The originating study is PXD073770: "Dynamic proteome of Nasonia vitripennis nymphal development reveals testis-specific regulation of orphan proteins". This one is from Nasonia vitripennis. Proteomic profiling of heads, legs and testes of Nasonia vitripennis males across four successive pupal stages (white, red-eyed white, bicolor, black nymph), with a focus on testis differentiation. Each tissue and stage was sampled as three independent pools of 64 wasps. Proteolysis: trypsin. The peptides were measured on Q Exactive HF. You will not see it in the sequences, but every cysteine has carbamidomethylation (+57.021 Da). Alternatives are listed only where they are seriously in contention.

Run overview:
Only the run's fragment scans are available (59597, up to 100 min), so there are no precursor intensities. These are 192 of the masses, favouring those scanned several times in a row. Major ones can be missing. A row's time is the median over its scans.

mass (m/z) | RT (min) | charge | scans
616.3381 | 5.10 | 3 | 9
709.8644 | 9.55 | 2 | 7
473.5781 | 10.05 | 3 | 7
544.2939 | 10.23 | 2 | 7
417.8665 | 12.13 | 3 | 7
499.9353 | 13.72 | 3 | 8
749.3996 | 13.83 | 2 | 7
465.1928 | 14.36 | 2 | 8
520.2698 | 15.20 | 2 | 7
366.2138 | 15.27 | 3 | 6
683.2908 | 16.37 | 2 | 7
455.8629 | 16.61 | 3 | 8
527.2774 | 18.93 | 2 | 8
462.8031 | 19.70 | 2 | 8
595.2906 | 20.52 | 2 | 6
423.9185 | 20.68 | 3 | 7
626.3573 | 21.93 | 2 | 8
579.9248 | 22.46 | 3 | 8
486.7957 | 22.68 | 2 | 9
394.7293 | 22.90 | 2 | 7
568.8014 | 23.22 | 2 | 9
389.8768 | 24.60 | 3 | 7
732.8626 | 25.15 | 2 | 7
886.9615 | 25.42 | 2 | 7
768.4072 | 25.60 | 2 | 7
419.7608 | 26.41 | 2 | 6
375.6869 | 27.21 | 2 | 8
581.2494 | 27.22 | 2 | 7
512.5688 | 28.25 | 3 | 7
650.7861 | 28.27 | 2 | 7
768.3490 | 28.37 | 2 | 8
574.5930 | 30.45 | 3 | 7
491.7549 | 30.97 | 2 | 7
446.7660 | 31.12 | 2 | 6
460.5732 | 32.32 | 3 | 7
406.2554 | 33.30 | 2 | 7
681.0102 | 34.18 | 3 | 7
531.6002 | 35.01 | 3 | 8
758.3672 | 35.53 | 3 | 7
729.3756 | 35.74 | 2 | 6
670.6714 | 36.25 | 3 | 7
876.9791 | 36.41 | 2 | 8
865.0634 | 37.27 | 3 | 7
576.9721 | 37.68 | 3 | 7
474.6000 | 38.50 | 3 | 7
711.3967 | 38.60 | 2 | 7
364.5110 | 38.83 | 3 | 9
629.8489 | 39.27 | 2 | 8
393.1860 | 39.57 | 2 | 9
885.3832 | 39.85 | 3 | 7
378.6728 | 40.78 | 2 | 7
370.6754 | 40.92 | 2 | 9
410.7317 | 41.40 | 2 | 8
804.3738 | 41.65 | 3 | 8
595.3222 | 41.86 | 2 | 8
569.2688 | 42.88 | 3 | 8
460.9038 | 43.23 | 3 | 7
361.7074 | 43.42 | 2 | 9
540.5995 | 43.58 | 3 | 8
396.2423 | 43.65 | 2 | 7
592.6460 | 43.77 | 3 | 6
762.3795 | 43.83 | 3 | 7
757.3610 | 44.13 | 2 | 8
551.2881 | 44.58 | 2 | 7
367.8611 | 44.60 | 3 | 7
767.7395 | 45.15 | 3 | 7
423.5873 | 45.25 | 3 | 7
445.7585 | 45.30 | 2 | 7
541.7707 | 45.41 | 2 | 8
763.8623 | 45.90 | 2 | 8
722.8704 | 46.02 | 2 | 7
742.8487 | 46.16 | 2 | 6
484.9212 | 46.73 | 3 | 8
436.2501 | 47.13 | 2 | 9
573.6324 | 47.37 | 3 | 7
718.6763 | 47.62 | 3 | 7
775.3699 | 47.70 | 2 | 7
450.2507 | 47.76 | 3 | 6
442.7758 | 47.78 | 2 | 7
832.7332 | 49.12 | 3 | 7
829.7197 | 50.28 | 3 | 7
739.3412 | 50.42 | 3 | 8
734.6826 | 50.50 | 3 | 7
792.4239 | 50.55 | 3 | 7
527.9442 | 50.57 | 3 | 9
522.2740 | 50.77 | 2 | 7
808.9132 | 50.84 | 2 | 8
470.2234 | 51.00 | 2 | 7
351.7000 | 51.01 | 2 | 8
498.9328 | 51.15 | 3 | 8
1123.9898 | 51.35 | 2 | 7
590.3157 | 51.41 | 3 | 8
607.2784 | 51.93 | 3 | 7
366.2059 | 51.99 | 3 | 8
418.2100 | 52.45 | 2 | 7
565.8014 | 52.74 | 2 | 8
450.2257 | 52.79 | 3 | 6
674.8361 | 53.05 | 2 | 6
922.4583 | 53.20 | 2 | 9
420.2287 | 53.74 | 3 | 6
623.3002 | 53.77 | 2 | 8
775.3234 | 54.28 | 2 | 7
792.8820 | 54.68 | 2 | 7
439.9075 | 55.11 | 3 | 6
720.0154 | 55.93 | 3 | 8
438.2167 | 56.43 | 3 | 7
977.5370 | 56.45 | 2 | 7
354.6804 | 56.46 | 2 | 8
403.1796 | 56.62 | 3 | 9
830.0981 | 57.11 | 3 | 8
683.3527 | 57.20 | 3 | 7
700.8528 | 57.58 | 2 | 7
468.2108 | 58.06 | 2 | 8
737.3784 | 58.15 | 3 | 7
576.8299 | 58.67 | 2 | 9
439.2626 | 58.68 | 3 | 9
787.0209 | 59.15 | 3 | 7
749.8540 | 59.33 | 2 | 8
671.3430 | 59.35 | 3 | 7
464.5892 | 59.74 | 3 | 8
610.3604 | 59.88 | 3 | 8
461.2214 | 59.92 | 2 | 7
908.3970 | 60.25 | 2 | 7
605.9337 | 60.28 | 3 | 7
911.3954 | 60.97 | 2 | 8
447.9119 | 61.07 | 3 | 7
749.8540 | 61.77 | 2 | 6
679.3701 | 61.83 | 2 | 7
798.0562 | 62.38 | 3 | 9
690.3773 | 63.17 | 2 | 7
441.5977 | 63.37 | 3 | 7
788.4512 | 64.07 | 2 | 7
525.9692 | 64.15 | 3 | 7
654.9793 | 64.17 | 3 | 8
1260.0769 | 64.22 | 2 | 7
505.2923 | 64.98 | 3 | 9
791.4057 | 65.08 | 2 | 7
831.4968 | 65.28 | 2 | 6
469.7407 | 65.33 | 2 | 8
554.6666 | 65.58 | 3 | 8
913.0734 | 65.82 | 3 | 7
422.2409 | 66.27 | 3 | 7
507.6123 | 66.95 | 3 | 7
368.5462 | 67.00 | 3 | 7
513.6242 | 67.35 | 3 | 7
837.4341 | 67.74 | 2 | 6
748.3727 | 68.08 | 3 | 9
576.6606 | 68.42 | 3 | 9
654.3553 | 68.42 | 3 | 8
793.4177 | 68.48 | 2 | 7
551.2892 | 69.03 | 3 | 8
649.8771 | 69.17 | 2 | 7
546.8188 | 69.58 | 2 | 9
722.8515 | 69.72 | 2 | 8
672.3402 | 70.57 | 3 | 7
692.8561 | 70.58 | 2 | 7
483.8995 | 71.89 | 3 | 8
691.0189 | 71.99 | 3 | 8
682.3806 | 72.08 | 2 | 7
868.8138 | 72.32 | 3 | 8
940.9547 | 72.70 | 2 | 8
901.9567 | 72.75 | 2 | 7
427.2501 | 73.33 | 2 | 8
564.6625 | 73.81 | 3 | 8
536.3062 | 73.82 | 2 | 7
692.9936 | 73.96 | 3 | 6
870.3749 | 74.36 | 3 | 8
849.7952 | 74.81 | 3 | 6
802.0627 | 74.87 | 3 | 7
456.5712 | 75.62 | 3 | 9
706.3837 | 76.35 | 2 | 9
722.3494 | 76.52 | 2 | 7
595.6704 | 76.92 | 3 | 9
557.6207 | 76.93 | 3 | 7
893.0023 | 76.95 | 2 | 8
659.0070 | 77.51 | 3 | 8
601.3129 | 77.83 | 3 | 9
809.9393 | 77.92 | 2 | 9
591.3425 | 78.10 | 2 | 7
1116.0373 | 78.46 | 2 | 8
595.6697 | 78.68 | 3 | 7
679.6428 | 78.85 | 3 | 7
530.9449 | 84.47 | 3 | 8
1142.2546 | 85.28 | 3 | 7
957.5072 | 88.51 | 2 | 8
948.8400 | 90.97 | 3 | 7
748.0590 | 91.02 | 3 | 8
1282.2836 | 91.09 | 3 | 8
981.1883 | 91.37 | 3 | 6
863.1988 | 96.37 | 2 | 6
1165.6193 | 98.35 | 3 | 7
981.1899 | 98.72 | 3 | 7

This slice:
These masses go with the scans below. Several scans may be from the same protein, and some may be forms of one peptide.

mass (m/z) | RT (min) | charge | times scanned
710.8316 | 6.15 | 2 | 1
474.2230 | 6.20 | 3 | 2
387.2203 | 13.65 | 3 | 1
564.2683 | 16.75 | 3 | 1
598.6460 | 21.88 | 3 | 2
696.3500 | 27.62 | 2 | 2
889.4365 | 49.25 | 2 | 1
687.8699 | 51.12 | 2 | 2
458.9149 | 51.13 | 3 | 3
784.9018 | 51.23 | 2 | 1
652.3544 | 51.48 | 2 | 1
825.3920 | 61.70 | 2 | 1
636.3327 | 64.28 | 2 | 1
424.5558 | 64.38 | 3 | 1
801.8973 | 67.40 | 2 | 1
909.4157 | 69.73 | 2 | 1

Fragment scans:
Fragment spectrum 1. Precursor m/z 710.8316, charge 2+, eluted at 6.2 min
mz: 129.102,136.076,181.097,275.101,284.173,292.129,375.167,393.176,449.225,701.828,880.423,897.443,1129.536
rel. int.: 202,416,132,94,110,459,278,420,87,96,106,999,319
Ranked matches:
  YQTMPHNHQHK (confidence 0.90)
From: Multifunctional fusion protein (A0A7M7LJ07)
Matched peaks:
m/z 284.17: y2+ +HK
m/z 897.44: y7+
m/z 449.23: y7++
m/z 1129.54: y9+ +TM
m/z 292.13: b2+ +YQ
m/z 393.18: b3+ +T
m/z 129.10: y1-H2O+
m/z 880.42: y7-NH3+
m/z 275.10: b2-NH3+
m/z 375.17: b3-H2O+
m/z 701.83: precursor-H2O++
m/z 136.08: immonium Y

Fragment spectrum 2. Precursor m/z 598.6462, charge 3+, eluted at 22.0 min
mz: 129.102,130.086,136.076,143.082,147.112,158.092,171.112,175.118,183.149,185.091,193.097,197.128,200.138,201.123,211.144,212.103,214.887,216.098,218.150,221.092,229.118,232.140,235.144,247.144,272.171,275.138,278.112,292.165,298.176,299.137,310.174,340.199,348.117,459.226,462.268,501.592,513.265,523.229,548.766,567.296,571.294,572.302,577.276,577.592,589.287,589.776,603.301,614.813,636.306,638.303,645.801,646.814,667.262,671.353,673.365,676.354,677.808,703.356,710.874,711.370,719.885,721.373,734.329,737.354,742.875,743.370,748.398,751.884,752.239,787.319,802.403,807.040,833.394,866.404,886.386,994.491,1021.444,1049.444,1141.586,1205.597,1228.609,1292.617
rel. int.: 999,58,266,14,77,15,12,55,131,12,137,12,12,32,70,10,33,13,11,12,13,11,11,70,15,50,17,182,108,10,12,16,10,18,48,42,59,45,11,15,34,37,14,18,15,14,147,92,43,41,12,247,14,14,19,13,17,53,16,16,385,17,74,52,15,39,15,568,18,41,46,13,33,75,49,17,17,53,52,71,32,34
Ranked matches:
  YKPISPNKETLNSM[Oxidation]R (confidence 0.99)
From: Multifunctional fusion protein (A0A7M7LJ07)
Matched peaks:
m/z 175.12: y1+ +R
m/z 523.23: y4+ +NSM[Oxidation]
m/z 636.31: y5+ +L
m/z 737.35: y6+ +T
m/z 866.40: y7+ +E
m/z 994.49: y8+ +K
m/z 1205.60: y10+ +PN
m/z 603.30: y10++
m/z 1292.62: y11+ +S
m/z 646.81: y11++
m/z 703.36: y12++ +I
m/z 751.88: y13++ +P
m/z 501.59: y13+++
m/z 292.17: b2+ +YK
m/z 158.09: y1-NH3+
m/z 459.23: y4-CH4SO+
m/z 673.37: y6-CH4SO+
m/z 802.40: y7-CH4SO+
m/z 614.81: y11-CH4SO++
m/z 638.30: y11-NH3++
m/z 671.35: y12-CH4SO++
m/z 719.89: y13-CH4SO++
m/z 742.88: y13-H2O++
m/z 743.37: y13-NH3++
m/z 275.14: b2-NH3+
m/z 572.30: b5-NH3+
m/z 1141.59: b10-NH3+
m/z 571.29: b10-NH3++
m/z 183.15: internal-PI-CO
m/z 185.09: internal-SP
m/z 201.12: internal-IS
m/z 211.14: internal-PI
m/z 212.10: internal-PN
m/z 298.18: internal-PIS
m/z 340.20: internal-PNK
m/z 136.08: immonium Y

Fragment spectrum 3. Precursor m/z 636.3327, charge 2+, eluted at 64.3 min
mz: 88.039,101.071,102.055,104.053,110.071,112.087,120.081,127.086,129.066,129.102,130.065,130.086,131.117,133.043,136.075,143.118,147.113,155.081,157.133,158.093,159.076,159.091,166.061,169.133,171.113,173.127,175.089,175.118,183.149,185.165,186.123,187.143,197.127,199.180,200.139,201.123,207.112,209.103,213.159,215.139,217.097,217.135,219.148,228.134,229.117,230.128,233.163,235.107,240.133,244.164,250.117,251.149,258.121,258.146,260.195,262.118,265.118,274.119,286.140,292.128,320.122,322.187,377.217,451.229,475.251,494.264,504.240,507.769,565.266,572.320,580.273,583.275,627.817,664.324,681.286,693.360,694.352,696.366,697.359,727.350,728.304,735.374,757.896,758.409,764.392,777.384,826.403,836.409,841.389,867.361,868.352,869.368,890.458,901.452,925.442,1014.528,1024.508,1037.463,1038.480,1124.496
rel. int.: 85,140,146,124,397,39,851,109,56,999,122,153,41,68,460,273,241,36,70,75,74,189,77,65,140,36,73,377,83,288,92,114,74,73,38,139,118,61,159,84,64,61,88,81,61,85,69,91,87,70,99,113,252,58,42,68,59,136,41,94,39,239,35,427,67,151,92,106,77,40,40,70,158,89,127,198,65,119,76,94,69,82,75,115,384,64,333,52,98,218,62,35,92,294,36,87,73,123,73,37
Ranked matches:
  WAIHALEEFR (confidence 0.99)
From: Multifunctional fusion protein (A0A7M7LJ07)
Matched peaks:
m/z 175.12: y1+ +R
m/z 322.19: y2+ +F
m/z 451.23: y3+ +E
m/z 580.27: y4+ +E
m/z 693.36: y5+ +L
m/z 764.39: y6+ +A
m/z 901.45: y7+ +H
m/z 1014.53: y8+ +I
m/z 507.77: y8++
m/z 258.12: b2+ +WA
m/z 158.09: y1-NH3+
m/z 230.13: a2+
m/z 627.82: precursor-NH3++
m/z 102.06: immonium E
m/z 110.07: immonium H
m/z 112.09: immonium R-NH3
m/z 120.08: immonium F
m/z 159.09: immonium W

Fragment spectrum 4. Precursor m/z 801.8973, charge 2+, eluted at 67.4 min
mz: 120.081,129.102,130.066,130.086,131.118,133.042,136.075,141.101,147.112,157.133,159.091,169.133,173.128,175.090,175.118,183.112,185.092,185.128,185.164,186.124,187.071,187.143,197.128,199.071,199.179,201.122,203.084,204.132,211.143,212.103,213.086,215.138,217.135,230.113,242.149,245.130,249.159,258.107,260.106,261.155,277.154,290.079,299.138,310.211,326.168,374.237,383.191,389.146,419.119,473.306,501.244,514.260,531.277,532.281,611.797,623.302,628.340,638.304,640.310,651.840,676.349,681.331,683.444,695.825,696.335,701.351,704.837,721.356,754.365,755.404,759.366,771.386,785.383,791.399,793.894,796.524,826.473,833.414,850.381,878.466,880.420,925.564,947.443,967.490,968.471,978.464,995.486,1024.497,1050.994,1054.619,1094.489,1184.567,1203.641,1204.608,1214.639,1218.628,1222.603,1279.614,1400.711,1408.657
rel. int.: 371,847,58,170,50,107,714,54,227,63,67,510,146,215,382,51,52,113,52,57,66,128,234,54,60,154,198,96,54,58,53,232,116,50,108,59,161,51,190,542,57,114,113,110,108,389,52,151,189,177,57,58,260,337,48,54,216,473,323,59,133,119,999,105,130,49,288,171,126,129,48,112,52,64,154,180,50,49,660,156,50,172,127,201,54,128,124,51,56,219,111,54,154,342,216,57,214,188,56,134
Ranked matches:
  MAGECEEIPIVIGGK (confidence 0.99)
From: Multifunctional fusion protein (A0A7M7LJ07)
Matched peaks:
m/z 147.11: y1+ +K
m/z 204.13: y2+ +G
m/z 261.16: y3+ +G
m/z 374.24: y4+ +I
m/z 473.31: y5+ +V
m/z 683.44: y7+ +PI
m/z 796.52: y8+ +I
m/z 925.56: y9+ +E
m/z 1054.62: y10+ +E
m/z 1214.64: y11+ +C
m/z 1400.71: y13+ +GE
m/z 203.08: b2+ +MA
m/z 260.11: b3+ +G
m/z 389.15: b4+ +E
m/z 129.10: y1-H2O+
m/z 130.09: y1-NH3+
m/z 186.12: y2-H2O+
m/z 175.09: a2+
m/z 258.11: internal-AGE
m/z 310.21: internal-PIV
m/z 419.12: internal-ECE
m/z 133.04: immonium C(cam)

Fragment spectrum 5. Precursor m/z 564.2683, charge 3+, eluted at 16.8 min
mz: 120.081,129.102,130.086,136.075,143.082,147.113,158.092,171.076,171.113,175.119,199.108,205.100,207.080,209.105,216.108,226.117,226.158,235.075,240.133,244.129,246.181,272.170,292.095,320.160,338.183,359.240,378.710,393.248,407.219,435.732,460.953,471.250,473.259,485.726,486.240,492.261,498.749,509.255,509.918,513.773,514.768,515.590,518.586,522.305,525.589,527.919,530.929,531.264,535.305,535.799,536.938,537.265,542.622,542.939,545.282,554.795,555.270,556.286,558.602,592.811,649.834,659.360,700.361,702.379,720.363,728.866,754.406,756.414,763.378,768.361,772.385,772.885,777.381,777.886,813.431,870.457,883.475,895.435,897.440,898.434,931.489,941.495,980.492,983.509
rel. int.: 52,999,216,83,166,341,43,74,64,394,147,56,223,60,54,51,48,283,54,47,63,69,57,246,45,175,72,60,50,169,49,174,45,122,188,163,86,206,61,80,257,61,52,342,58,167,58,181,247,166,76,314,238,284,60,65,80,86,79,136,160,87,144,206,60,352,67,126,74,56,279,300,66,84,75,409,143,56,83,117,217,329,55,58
Ranked matches:
  M[Oxidation]SGTNDKAGGPHYALR (confidence 0.99)
From: Multifunctional fusion protein (A0A7M7LJ07)
Matched peaks:
m/z 175.12: y1+ +R
m/z 359.24: y3+ +AL
m/z 522.31: y4+ +Y
m/z 659.36: y5+ +H
m/z 756.41: y6+ +P
m/z 378.71: y6++
m/z 813.43: y7+ +G
m/z 407.22: y7++
m/z 870.46: y8+ +G
m/z 435.73: y8++
m/z 941.50: y9+ +A
m/z 471.25: y9++
m/z 535.31: y10++ +K
m/z 592.81: y11++ +D
m/z 649.83: y12++ +N
m/z 700.36: y13++ +T
m/z 728.87: y14++ +G
m/z 772.39: y15++ +S
m/z 235.08: b2+ +M[Oxidation]S
m/z 292.10: b3+ +G
m/z 158.09: y1-NH3+
m/z 720.36: y14-NH3++
m/z 763.38: y15-H2O++
m/z 171.08: b2-CH4SO+
m/z 207.08: a2+
m/z 542.94: precursor-CH4SO+++
m/z 558.60: precursor-NH3+++
m/z 136.08: immonium Y
m/z 772.89: y15++ 13C

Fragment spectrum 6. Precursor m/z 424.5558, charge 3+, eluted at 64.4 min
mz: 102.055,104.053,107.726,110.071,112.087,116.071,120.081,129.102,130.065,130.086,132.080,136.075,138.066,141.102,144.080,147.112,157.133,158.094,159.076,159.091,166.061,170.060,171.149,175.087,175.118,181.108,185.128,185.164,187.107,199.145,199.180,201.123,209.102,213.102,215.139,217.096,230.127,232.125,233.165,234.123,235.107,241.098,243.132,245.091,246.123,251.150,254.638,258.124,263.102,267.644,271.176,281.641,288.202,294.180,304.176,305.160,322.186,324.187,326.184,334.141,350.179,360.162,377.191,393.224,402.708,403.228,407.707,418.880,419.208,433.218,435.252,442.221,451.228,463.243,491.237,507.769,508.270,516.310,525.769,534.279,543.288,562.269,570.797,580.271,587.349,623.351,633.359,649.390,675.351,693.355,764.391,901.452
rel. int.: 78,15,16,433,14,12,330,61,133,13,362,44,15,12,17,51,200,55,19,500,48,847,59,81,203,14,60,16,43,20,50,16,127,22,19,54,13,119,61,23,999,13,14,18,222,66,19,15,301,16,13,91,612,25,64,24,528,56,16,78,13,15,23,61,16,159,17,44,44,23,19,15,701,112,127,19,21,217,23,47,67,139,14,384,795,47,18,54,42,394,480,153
Same neutral mass as scan 3, at another charge and at about the same time. Recurring here: scan 3's y1+, y2+, y3+, y4+, y5+, y6+, y7+ and y8++.
Ranked matches:
  WAIHALEEFR (confidence 0.99)
From: Multifunctional fusion protein (A0A7M7LJ07)
Matched peaks:
m/z 175.12: y1+ +R
m/z 322.19: y2+ +F
m/z 451.23: y3+ +E
m/z 580.27: y4+ +E
m/z 693.36: y5+ +L
m/z 764.39: y6+ +A
m/z 901.45: y7+ +H
m/z 507.77: y8++ +I
m/z 543.29: y9++ +A
m/z 258.12: b2+ +WA
m/z 508.27: b4+ +IH
m/z 254.64: b4++
m/z 158.09: y1-NH3+
m/z 304.18: y2-H2O+
m/z 305.16: y2-NH3+
m/z 433.22: y3-H2O+
m/z 442.22: y7-H2O++
m/z 534.28: y9-H2O++
m/z 230.13: a2+
m/z 418.88: precursor-NH3+++
m/z 393.22: internal-AIHA
m/z 102.06: immonium E
m/z 110.07: immonium H
m/z 112.09: immonium R-NH3
m/z 120.08: immonium F
m/z 159.09: immonium W

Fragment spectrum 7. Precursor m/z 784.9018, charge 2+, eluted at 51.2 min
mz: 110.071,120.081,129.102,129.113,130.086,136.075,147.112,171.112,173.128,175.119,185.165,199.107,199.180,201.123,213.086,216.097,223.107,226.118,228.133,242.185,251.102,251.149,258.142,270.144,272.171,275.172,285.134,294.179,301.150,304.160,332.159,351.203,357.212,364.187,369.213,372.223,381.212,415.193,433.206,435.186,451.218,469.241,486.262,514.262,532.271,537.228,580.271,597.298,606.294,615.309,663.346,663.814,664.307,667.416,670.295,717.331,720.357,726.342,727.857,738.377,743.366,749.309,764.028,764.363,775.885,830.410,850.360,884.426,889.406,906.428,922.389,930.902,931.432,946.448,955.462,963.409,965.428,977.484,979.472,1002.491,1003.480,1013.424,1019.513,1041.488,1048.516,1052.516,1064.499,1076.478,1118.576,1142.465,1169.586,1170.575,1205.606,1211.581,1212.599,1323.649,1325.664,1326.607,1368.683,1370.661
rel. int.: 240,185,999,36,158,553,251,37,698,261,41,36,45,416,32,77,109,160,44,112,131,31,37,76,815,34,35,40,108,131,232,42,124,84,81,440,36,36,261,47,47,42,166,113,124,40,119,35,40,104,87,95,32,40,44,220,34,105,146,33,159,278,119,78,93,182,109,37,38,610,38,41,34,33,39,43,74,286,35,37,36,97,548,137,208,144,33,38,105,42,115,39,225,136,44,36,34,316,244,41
Ranked matches:
  TVYSVIYQENPQK (confidence 0.99)
From: THO complex subunit 6 (A0A7M7G349)
Matched peaks:
m/z 147.11: y1+ +K
m/z 275.17: y2+ +Q
m/z 372.22: y3+ +P
m/z 486.26: y4+ +N
m/z 615.31: y5+ +E
m/z 743.37: y6+ +Q
m/z 906.43: y7+ +Y
m/z 1019.51: y8+ +I
m/z 1118.58: y9+ +V
m/z 1205.61: y10+ +S
m/z 1368.68: y11+ +Y
m/z 201.12: b2+ +TV
m/z 364.19: b3+ +Y
m/z 451.22: b4+ +S
m/z 129.10: y1-H2O+
m/z 130.09: y1-NH3+
m/z 258.14: y2-NH3+
m/z 469.24: y4-NH3+
m/z 597.30: y5-H2O+
m/z 726.34: y6-NH3+
m/z 889.41: y7-NH3+
m/z 1002.49: y8-NH3+
m/z 433.21: b4-H2O+
m/z 532.27: b5-H2O+
m/z 173.13: a2+
m/z 775.89: precursor-H2O++
m/z 223.11: internal-YS-CO
m/z 226.12: internal-PQ
m/z 251.10: internal-YS
m/z 136.08: immonium Y

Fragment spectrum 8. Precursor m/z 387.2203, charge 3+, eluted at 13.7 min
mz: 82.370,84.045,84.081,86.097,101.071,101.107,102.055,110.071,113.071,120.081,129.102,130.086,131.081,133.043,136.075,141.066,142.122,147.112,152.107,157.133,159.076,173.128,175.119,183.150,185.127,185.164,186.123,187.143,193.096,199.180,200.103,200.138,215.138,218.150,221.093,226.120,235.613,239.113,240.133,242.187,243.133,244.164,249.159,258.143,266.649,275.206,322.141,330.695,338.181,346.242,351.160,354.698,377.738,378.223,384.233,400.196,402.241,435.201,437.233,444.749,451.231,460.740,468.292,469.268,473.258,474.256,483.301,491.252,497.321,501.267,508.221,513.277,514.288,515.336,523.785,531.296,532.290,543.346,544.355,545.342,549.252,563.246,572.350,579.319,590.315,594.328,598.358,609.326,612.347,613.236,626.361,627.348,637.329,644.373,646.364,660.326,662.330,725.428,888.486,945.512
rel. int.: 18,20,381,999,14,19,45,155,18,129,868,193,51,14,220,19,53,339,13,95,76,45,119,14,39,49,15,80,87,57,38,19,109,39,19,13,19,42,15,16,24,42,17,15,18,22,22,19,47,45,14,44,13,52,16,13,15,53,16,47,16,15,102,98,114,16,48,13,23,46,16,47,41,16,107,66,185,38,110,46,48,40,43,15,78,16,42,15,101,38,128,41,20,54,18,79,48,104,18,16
Ranked matches:
  ITGYIEHAKK (confidence 0.99)
From: Multifunctional fusion protein (A0A7M7LJ07)
Matched peaks:
m/z 147.11: y1+ +K
m/z 275.21: y2+ +K
m/z 346.24: y3+ +A
m/z 483.30: y4+ +H
m/z 612.35: y5+ +E
m/z 725.43: y6+ +I
m/z 888.49: y7+ +Y
m/z 444.75: y7++
m/z 945.51: y8+ +G
m/z 473.26: y8++
m/z 523.79: y9++ +T
m/z 215.14: b2+ +IT
m/z 129.10: y1-H2O+
m/z 130.09: y1-NH3+
m/z 594.33: y5-H2O+
m/z 187.14: a2+
m/z 244.16: a3+
m/z 322.14: internal-TGY
m/z 451.23: internal-IEHA
m/z 84.05: immonium E-H2O
m/z 84.08: immonium K-NH3
m/z 86.10: immonium L/I
m/z 101.11: immonium K
m/z 102.06: immonium E
m/z 110.07: immonium H
m/z 136.08: immonium Y

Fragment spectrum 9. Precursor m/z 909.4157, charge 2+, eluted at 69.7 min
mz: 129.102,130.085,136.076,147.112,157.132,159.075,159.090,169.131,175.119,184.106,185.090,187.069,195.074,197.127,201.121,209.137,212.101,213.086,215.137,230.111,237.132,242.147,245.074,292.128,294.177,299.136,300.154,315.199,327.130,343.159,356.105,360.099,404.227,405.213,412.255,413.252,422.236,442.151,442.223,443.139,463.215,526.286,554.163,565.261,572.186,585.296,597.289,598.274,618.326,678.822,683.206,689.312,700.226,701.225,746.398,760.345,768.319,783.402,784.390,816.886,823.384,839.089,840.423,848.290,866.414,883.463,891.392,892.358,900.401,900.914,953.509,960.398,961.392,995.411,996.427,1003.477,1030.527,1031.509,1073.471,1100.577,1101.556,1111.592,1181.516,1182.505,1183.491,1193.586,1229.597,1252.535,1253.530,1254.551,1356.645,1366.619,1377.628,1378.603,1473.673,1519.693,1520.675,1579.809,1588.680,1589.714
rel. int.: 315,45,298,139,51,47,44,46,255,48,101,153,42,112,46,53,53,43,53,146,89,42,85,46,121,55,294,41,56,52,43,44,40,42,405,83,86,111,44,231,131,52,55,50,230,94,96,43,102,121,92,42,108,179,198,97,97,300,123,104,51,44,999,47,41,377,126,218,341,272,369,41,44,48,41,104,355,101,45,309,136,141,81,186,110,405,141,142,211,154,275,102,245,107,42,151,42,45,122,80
Ranked matches:
  QTDDEEFLGPTYQFK (confidence 0.99)
From: THO complex subunit 6 (A0A7M7G349)
Matched peaks:
m/z 147.11: y1+ +K
m/z 294.18: y2+ +F
m/z 422.24: y3+ +Q
m/z 585.30: y4+ +Y
m/z 783.40: y6+ +PT
m/z 840.42: y7+ +G
m/z 953.51: y8+ +L
m/z 1100.58: y9+ +F
m/z 1229.60: y10+ +E
m/z 1473.67: y12+ +DE
m/z 1588.68: y13+ +D
m/z 230.11: b2+ +QT
m/z 129.10: y1-H2O+
m/z 130.09: y1-NH3+
m/z 404.23: y3-H2O+
m/z 405.21: y3-NH3+
m/z 823.38: y7-NH3+
m/z 212.10: b2-H2O+
m/z 213.09: b2-NH3+
m/z 327.13: b3-H2O+
m/z 442.15: b4-H2O+
m/z 443.14: b4-NH3+
m/z 572.19: b5-NH3+
m/z 700.23: b6-H2O+
m/z 701.23: b6-NH3+
m/z 848.29: b7-NH3+
m/z 960.40: b8-H2O+
m/z 961.39: b8-NH3+
m/z 1378.60: b12-H2O+
m/z 900.40: precursor-H2O++
m/z 900.91: precursor-NH3++
m/z 360.10: internal-DDE
m/z 136.08: immonium Y
Another precursor seems to contribute: GELYYYFHQQLMAR/2 at m/z 909.93, with y1+ 175.12, b2+ 187.07, b3+ 300.15, b4+ 463.22, y10+ 1356.65, y11+ 1519.69

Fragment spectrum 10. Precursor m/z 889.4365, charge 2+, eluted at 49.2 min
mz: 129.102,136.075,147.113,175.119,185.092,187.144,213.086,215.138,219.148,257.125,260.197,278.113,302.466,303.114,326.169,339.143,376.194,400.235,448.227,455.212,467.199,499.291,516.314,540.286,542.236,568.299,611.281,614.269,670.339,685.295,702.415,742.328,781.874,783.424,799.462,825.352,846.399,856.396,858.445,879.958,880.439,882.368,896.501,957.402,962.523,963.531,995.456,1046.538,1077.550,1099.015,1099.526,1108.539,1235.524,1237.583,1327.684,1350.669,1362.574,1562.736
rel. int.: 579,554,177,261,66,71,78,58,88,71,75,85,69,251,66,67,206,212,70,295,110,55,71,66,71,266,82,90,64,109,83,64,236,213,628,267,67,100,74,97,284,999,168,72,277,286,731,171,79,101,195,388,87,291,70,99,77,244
Ranked matches:
  KSPDLEIIGGGGYDNSR (confidence 0.99)
From: Multifunctional fusion protein (A0A7M7LJ07)
Matched peaks:
m/z 175.12: y1+ +R
m/z 376.19: y3+ +NS
m/z 825.35: y8+
m/z 882.37: y9+ +G
m/z 995.46: y10+ +I
m/z 1108.54: y11+ +I
m/z 1237.58: y12+ +E
m/z 1350.67: y13+ +L
m/z 1562.74: y15+ +PD
m/z 781.87: y15++
m/z 670.34: b6+
m/z 783.42: b7+ +I
m/z 896.50: b8+ +I
m/z 880.44: precursor-H2O++
m/z 185.09: internal-SP
m/z 213.09: internal-PD
m/z 278.11: internal-GGY
m/z 326.17: internal-PDL
m/z 455.21: internal-PDLE
m/z 568.30: internal-PDLEI
m/z 136.08: immonium Y

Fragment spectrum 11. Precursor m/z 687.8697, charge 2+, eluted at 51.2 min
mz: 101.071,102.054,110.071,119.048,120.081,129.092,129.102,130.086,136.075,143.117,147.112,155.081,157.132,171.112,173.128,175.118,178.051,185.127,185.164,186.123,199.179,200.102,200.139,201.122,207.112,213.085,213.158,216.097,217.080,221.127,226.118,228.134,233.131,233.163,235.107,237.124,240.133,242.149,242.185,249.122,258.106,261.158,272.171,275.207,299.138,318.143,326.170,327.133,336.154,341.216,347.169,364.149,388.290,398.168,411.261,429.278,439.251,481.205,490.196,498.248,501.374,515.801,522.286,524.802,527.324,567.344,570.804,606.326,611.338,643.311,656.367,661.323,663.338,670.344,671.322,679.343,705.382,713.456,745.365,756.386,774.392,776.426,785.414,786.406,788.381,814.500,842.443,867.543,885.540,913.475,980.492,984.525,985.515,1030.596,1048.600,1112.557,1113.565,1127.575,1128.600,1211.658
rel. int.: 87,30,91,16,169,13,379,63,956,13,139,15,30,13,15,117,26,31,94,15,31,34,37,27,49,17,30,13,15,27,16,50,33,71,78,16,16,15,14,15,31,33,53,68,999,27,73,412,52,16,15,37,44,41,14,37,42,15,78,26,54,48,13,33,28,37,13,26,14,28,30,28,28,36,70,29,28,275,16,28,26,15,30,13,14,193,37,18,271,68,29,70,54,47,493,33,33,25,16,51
Ranked matches:
  YYYATPDLLKK (confidence 0.99)
From: Multifunctional fusion protein (A0A7M7LJ07)
Matched peaks:
m/z 147.11: y1+ +K
m/z 275.21: y2+ +K
m/z 388.29: y3+ +L
m/z 501.37: y4+ +L
m/z 713.46: y6+ +PD
m/z 814.50: y7+ +T
m/z 885.54: y8+ +A
m/z 1048.60: y9+ +Y
m/z 524.80: y9++
m/z 1211.66: y10+ +Y
m/z 327.13: b2+ +YY
m/z 490.20: b3+ +Y
m/z 129.10: y1-H2O+
m/z 130.09: y1-NH3+
m/z 1030.60: y9-H2O+
m/z 515.80: y9-H2O++
m/z 299.14: a2+
m/z 207.11: internal-YA-CO
m/z 213.09: internal-PD
m/z 235.11: internal-YA
m/z 242.19: internal-LK
m/z 318.14: internal-YAT-H2O
m/z 326.17: internal-PDL
m/z 336.15: internal-YAT
m/z 398.17: internal-YYA
m/z 439.25: internal-PDLL
m/z 567.34: internal-PDLLK
m/z 136.08: immonium Y

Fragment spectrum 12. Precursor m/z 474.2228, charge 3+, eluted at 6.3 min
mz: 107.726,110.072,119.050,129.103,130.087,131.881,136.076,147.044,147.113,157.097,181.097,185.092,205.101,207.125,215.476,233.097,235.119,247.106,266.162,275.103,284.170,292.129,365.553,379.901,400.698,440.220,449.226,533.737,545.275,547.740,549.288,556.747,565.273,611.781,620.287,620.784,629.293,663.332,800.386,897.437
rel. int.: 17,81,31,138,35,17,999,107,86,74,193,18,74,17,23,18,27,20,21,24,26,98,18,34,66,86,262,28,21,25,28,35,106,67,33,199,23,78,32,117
Same neutral mass as scan 1, in a different charge state and at about the same time. Recurring here: scan 1's b2+, y2+, y7+ and y7++.
Ranked matches:
  YQTMPHNHQHK (confidence 0.99)
From: Multifunctional fusion protein (A0A7M7LJ07)
Matched peaks:
m/z 147.11: y1+ +K
m/z 284.17: y2+ +H
m/z 549.29: y4+ +HQ
m/z 663.33: y5+ +N
m/z 800.39: y6+ +H
m/z 400.70: y6++
m/z 897.44: y7+ +P
m/z 449.23: y7++
m/z 565.27: y9++ +TM
m/z 629.29: y10++ +Q
m/z 292.13: b2+ +YQ
m/z 129.10: y1-H2O+
m/z 130.09: y1-NH3+
m/z 266.16: y2-H2O+
m/z 556.75: y9-NH3++
m/z 620.29: y10-H2O++
m/z 620.78: y10-NH3++
m/z 275.10: b2-NH3+
m/z 207.13: internal-PH-CO
m/z 235.12: internal-PH
m/z 110.07: immonium H
m/z 136.08: immonium Y

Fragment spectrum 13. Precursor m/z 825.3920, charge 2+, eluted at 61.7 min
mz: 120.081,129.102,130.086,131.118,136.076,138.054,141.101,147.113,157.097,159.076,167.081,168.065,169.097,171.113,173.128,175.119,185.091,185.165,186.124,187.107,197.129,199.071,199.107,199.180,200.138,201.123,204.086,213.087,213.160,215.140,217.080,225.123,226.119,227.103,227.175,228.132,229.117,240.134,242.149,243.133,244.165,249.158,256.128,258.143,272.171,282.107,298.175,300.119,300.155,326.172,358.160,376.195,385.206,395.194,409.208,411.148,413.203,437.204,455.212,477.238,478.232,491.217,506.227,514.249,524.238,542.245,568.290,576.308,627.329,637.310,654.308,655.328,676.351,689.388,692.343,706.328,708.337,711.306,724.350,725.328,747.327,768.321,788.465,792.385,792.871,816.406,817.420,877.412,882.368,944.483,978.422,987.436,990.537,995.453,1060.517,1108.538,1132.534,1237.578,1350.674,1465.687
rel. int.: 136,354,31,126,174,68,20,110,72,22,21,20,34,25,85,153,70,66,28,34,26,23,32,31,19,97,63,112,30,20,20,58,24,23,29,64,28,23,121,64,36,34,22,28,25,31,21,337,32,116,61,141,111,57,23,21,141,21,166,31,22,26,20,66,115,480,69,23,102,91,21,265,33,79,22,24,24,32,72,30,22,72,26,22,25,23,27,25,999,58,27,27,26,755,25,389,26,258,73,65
Compared with scan 10, this peptide measures about 128.09 Da lighter. The peaks in common include scan 10's y1+, y3+, y9+, y10+, y11+, y12+ and y13+. Shifted by that mass: scan 10's b6+ to 542.25 (b5+ here), b7+ to 655.33 (b6+ here).
Ranked matches:
  SPDLEIIGGGGYDNSR (confidence 0.99)
From: Multifunctional fusion protein (A0A7M7LJ07)
Matched peaks:
m/z 175.12: y1+ +R
m/z 376.20: y3+ +NS
m/z 491.22: y4+ +D
m/z 711.31: y6+ +GY
m/z 768.32: y7+ +G
m/z 882.37: y9+ +GG
m/z 995.45: y10+ +I
m/z 1108.54: y11+ +I
m/z 1237.58: y12+ +E
m/z 1350.67: y13+ +L
m/z 1465.69: y14+ +D
m/z 185.09: b2+ +SP
m/z 300.12: b3+ +D
m/z 413.20: b4+ +L
m/z 542.25: b5+ +E
m/z 655.33: b6+ +I
m/z 978.42: y10-NH3+
m/z 724.35: y14-H2O++
m/z 167.08: b2-H2O+
m/z 282.11: b3-H2O+
m/z 395.19: b4-H2O+
m/z 524.24: b5-H2O+
m/z 157.10: a2+
m/z 385.21: a4+
m/z 514.25: a5+
m/z 627.33: a6+
m/z 171.11: internal-IG
m/z 199.18: internal-II-CO
m/z 201.12: internal-DL-CO
m/z 213.09: internal-PD
m/z 215.14: internal-LE-CO
m/z 225.12: internal-LE-H2O
m/z 227.18: internal-II
m/z 228.13: internal-IGG
m/z 229.12: internal-DL
m/z 243.13: internal-LE
m/z 326.17: internal-PDL
m/z 358.16: internal-DLE
m/z 455.21: internal-PDLE
m/z 136.08: immonium Y

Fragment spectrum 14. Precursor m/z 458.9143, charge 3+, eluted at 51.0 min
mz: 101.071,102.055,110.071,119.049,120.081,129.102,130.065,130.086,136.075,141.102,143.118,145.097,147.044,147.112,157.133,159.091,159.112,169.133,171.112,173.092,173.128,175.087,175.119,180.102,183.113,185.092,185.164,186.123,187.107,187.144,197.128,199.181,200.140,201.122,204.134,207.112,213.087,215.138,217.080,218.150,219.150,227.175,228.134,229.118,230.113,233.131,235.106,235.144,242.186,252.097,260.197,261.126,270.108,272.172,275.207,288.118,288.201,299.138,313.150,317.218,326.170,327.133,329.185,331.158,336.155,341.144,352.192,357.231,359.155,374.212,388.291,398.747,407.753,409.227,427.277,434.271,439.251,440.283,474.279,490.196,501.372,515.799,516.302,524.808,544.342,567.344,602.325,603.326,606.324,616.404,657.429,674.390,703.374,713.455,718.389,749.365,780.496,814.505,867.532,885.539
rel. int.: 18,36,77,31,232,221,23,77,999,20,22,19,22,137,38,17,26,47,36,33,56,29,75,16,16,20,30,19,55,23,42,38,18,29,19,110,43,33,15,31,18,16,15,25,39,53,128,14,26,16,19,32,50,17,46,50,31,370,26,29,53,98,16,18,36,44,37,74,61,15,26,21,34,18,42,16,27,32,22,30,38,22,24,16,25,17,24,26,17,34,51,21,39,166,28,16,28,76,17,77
The same neutral mass as scan 11, at another charge and at about the same time. Recurring here: that scan's y1+, y2+, y3+, y4+, y6+, y7+, y8+ and y9++.
Ranked matches:
  YYYATPDLLKK (confidence 0.99)
From: Multifunctional fusion protein (A0A7M7LJ07)
Matched peaks:
m/z 147.11: y1+ +K
m/z 275.21: y2+ +K
m/z 388.29: y3+ +L
m/z 501.37: y4+ +L
m/z 616.40: y5+ +D
m/z 713.46: y6+ +P
m/z 357.23: y6++
m/z 814.51: y7+ +T
m/z 407.75: y7++
m/z 885.54: y8+ +A
m/z 524.81: y9++ +Y
m/z 327.13: b2+ +YY
m/z 490.20: b3+ +Y
m/z 129.10: y1-H2O+
m/z 130.09: y1-NH3+
m/z 398.75: y7-H2O++
m/z 867.53: y8-H2O+
m/z 434.27: y8-H2O++
m/z 515.80: y9-H2O++
m/z 299.14: a2+
m/z 145.10: internal-AT-CO
m/z 173.09: internal-AT
m/z 185.09: internal-PD-CO
m/z 199.18: internal-LL-CO
m/z 201.12: internal-DL-CO
m/z 207.11: internal-YA-CO
m/z 213.09: internal-PD
m/z 227.18: internal-LL
m/z 229.12: internal-DL
m/z 235.11: internal-YA
m/z 242.19: internal-LK
m/z 326.17: internal-PDL
m/z 336.16: internal-YAT
m/z 439.25: internal-PDLL
m/z 136.08: immonium Y
m/z 516.30: y9-H2O++ 13C

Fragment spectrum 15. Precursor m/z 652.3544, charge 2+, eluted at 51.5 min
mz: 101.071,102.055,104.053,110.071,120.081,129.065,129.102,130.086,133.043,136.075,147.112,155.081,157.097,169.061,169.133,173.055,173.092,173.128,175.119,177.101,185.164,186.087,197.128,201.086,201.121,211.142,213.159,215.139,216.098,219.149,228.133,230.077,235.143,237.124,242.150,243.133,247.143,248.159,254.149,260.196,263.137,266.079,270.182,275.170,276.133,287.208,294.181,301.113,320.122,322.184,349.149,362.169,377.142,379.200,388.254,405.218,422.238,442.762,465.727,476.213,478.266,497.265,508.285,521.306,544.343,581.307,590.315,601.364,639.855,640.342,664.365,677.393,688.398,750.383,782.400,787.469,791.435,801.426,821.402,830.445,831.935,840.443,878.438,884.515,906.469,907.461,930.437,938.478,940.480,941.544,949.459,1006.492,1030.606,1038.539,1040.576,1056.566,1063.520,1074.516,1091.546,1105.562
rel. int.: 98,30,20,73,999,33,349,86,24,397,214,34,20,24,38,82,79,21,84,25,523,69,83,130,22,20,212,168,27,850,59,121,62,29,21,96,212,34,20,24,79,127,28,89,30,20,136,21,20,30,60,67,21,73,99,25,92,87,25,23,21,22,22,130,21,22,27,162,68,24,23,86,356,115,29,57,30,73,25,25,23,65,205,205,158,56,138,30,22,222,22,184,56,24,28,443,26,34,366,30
Ranked matches:
  VLGQDNGVVQFK (confidence 0.99)
From: Small ubiquitin-related modifier (100113961, A0A7M7G4Z4)
Matched peaks:
m/z 147.11: y1+ +K
m/z 294.18: y2+ +F
m/z 422.24: y3+ +Q
m/z 521.31: y4+ +V
m/z 677.39: y6+ +GV
m/z 791.44: y7+ +N
m/z 906.47: y8+ +D
m/z 1091.55: y10+ +GQ
m/z 213.16: b2+ +VL
m/z 270.18: b3+ +G
m/z 129.10: y1-H2O+
m/z 130.09: y1-NH3+
m/z 405.22: y3-NH3+
m/z 1074.52: y10-NH3+
m/z 185.16: a2+
m/z 301.11: internal-GQD
m/z 101.07: immonium Q
m/z 120.08: immonium F
Another precursor seems to contribute: FVDGPVSGGVIGAK/2 at m/z 651.86, with b2+ 247.14, y3+ 275.17, b3+ 362.17, y4+ 388.25, y6+ 544.34, y7+ 601.36, y8+ 688.40, y9+ 787.47, y10+ 884.52, y11+ 941.54, y12+ 1056.57

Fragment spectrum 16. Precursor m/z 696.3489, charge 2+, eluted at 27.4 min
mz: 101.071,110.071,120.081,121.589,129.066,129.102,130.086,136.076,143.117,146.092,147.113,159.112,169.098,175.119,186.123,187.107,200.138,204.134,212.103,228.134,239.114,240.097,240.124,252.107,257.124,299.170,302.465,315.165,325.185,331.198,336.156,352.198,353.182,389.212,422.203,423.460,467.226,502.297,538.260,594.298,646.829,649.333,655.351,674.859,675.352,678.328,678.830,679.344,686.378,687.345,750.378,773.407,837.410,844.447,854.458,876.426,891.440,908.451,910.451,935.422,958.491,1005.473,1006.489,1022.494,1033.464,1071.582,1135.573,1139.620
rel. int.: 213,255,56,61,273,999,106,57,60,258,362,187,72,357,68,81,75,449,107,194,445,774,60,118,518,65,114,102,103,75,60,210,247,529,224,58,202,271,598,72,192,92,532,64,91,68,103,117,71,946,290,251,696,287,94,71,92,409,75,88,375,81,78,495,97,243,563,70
Ranked matches:
  QQLNASTM[Oxidation]LGQGK (confidence 0.99)
From: Multifunctional fusion protein (A0A7M7LJ07)
Matched peaks:
m/z 147.11: y1+ +K
m/z 204.13: y2+ +G
m/z 389.21: y4+ +GQ
m/z 502.30: y5+ +L
m/z 649.33: y6+ +M[Oxidation]
m/z 750.38: y7+ +T
m/z 837.41: y8+ +S
m/z 908.45: y9+ +A
m/z 1022.49: y10+ +N
m/z 1135.57: y11+ +L
m/z 257.12: b2+ +QQ
m/z 129.10: y1-H2O+
m/z 130.09: y1-NH3+
m/z 186.12: y2-H2O+
m/z 187.11: y2-NH3+
m/z 315.17: y3-NH3+
m/z 686.38: y7-CH4SO+
m/z 844.45: y9-CH4SO+
m/z 958.49: y10-CH4SO+
m/z 1005.47: y10-NH3+
m/z 1071.58: y11-CH4SO+
m/z 239.11: b2-H2O+
m/z 240.10: b2-NH3+
m/z 352.20: b3-H2O+
m/z 353.18: b3-NH3+
m/z 467.23: b4-NH3+
m/z 538.26: b5-NH3+
m/z 101.07: a1+
m/z 687.35: precursor-H2O++
m/z 200.14: internal-LN-CO
m/z 228.13: internal-LN
m/z 299.17: internal-LNA

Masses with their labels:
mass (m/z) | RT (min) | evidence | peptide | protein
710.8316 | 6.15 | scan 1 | YQTMPHNHQHK | Multifunctional fusion protein (A0A7M7LJ07)
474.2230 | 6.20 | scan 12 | YQTMPHNHQHK | Multifunctional fusion protein (A0A7M7LJ07)
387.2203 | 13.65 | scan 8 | ITGYIEHAKK | Multifunctional fusion protein (A0A7M7LJ07)
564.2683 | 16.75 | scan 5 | M[Oxidation]SGTNDKAGGPHYALR | Multifunctional fusion protein (A0A7M7LJ07)
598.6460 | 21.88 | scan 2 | YKPISPNKETLNSM[Oxidation]R | Multifunctional fusion protein (A0A7M7LJ07)
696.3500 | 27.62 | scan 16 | QQLNASTM[Oxidation]LGQGK | Multifunctional fusion protein (A0A7M7LJ07)
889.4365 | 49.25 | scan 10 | KSPDLEIIGGGGYDNSR | Multifunctional fusion protein (A0A7M7LJ07)
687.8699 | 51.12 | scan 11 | YYYATPDLLKK | Multifunctional fusion protein (A0A7M7LJ07)
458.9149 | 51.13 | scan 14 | YYYATPDLLKK | Multifunctional fusion protein (A0A7M7LJ07)
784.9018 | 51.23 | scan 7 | TVYSVIYQENPQK | THO complex subunit 6 (A0A7M7G349)
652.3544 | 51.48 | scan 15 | VLGQDNGVVQFK | Small ubiquitin-related modifier (A0A7M7G4Z4)
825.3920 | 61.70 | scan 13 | SPDLEIIGGGGYDNSR | Multifunctional fusion protein (A0A7M7LJ07)
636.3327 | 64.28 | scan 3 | WAIHALEEFR | Multifunctional fusion protein (A0A7M7LJ07)
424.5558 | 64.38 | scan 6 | WAIHALEEFR | Multifunctional fusion protein (A0A7M7LJ07)
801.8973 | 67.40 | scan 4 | MAGECEEIPIVIGGK | Multifunctional fusion protein (A0A7M7LJ07)
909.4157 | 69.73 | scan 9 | QTDDEEFLGPTYQFK | THO complex subunit 6 (A0A7M7G349)

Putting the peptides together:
- Scans 1, 2, 3, 4, 5, 6, 8, 10, 11, 12, 13, 14 and 16: 10 peptides of Multifunctional fusion protein (A0A7M7LJ07). These scans cover residues 61-75, 84-94, 98-108, 145-157, 187-201, 404-429, 493-502 and 529-544 of its 568 residues.
- Scans 7 and 9: 2 peptides of THO complex subunit 6 (A0A7M7G349). These scans cover residues 54-68 and 298-310 of its 337 residues.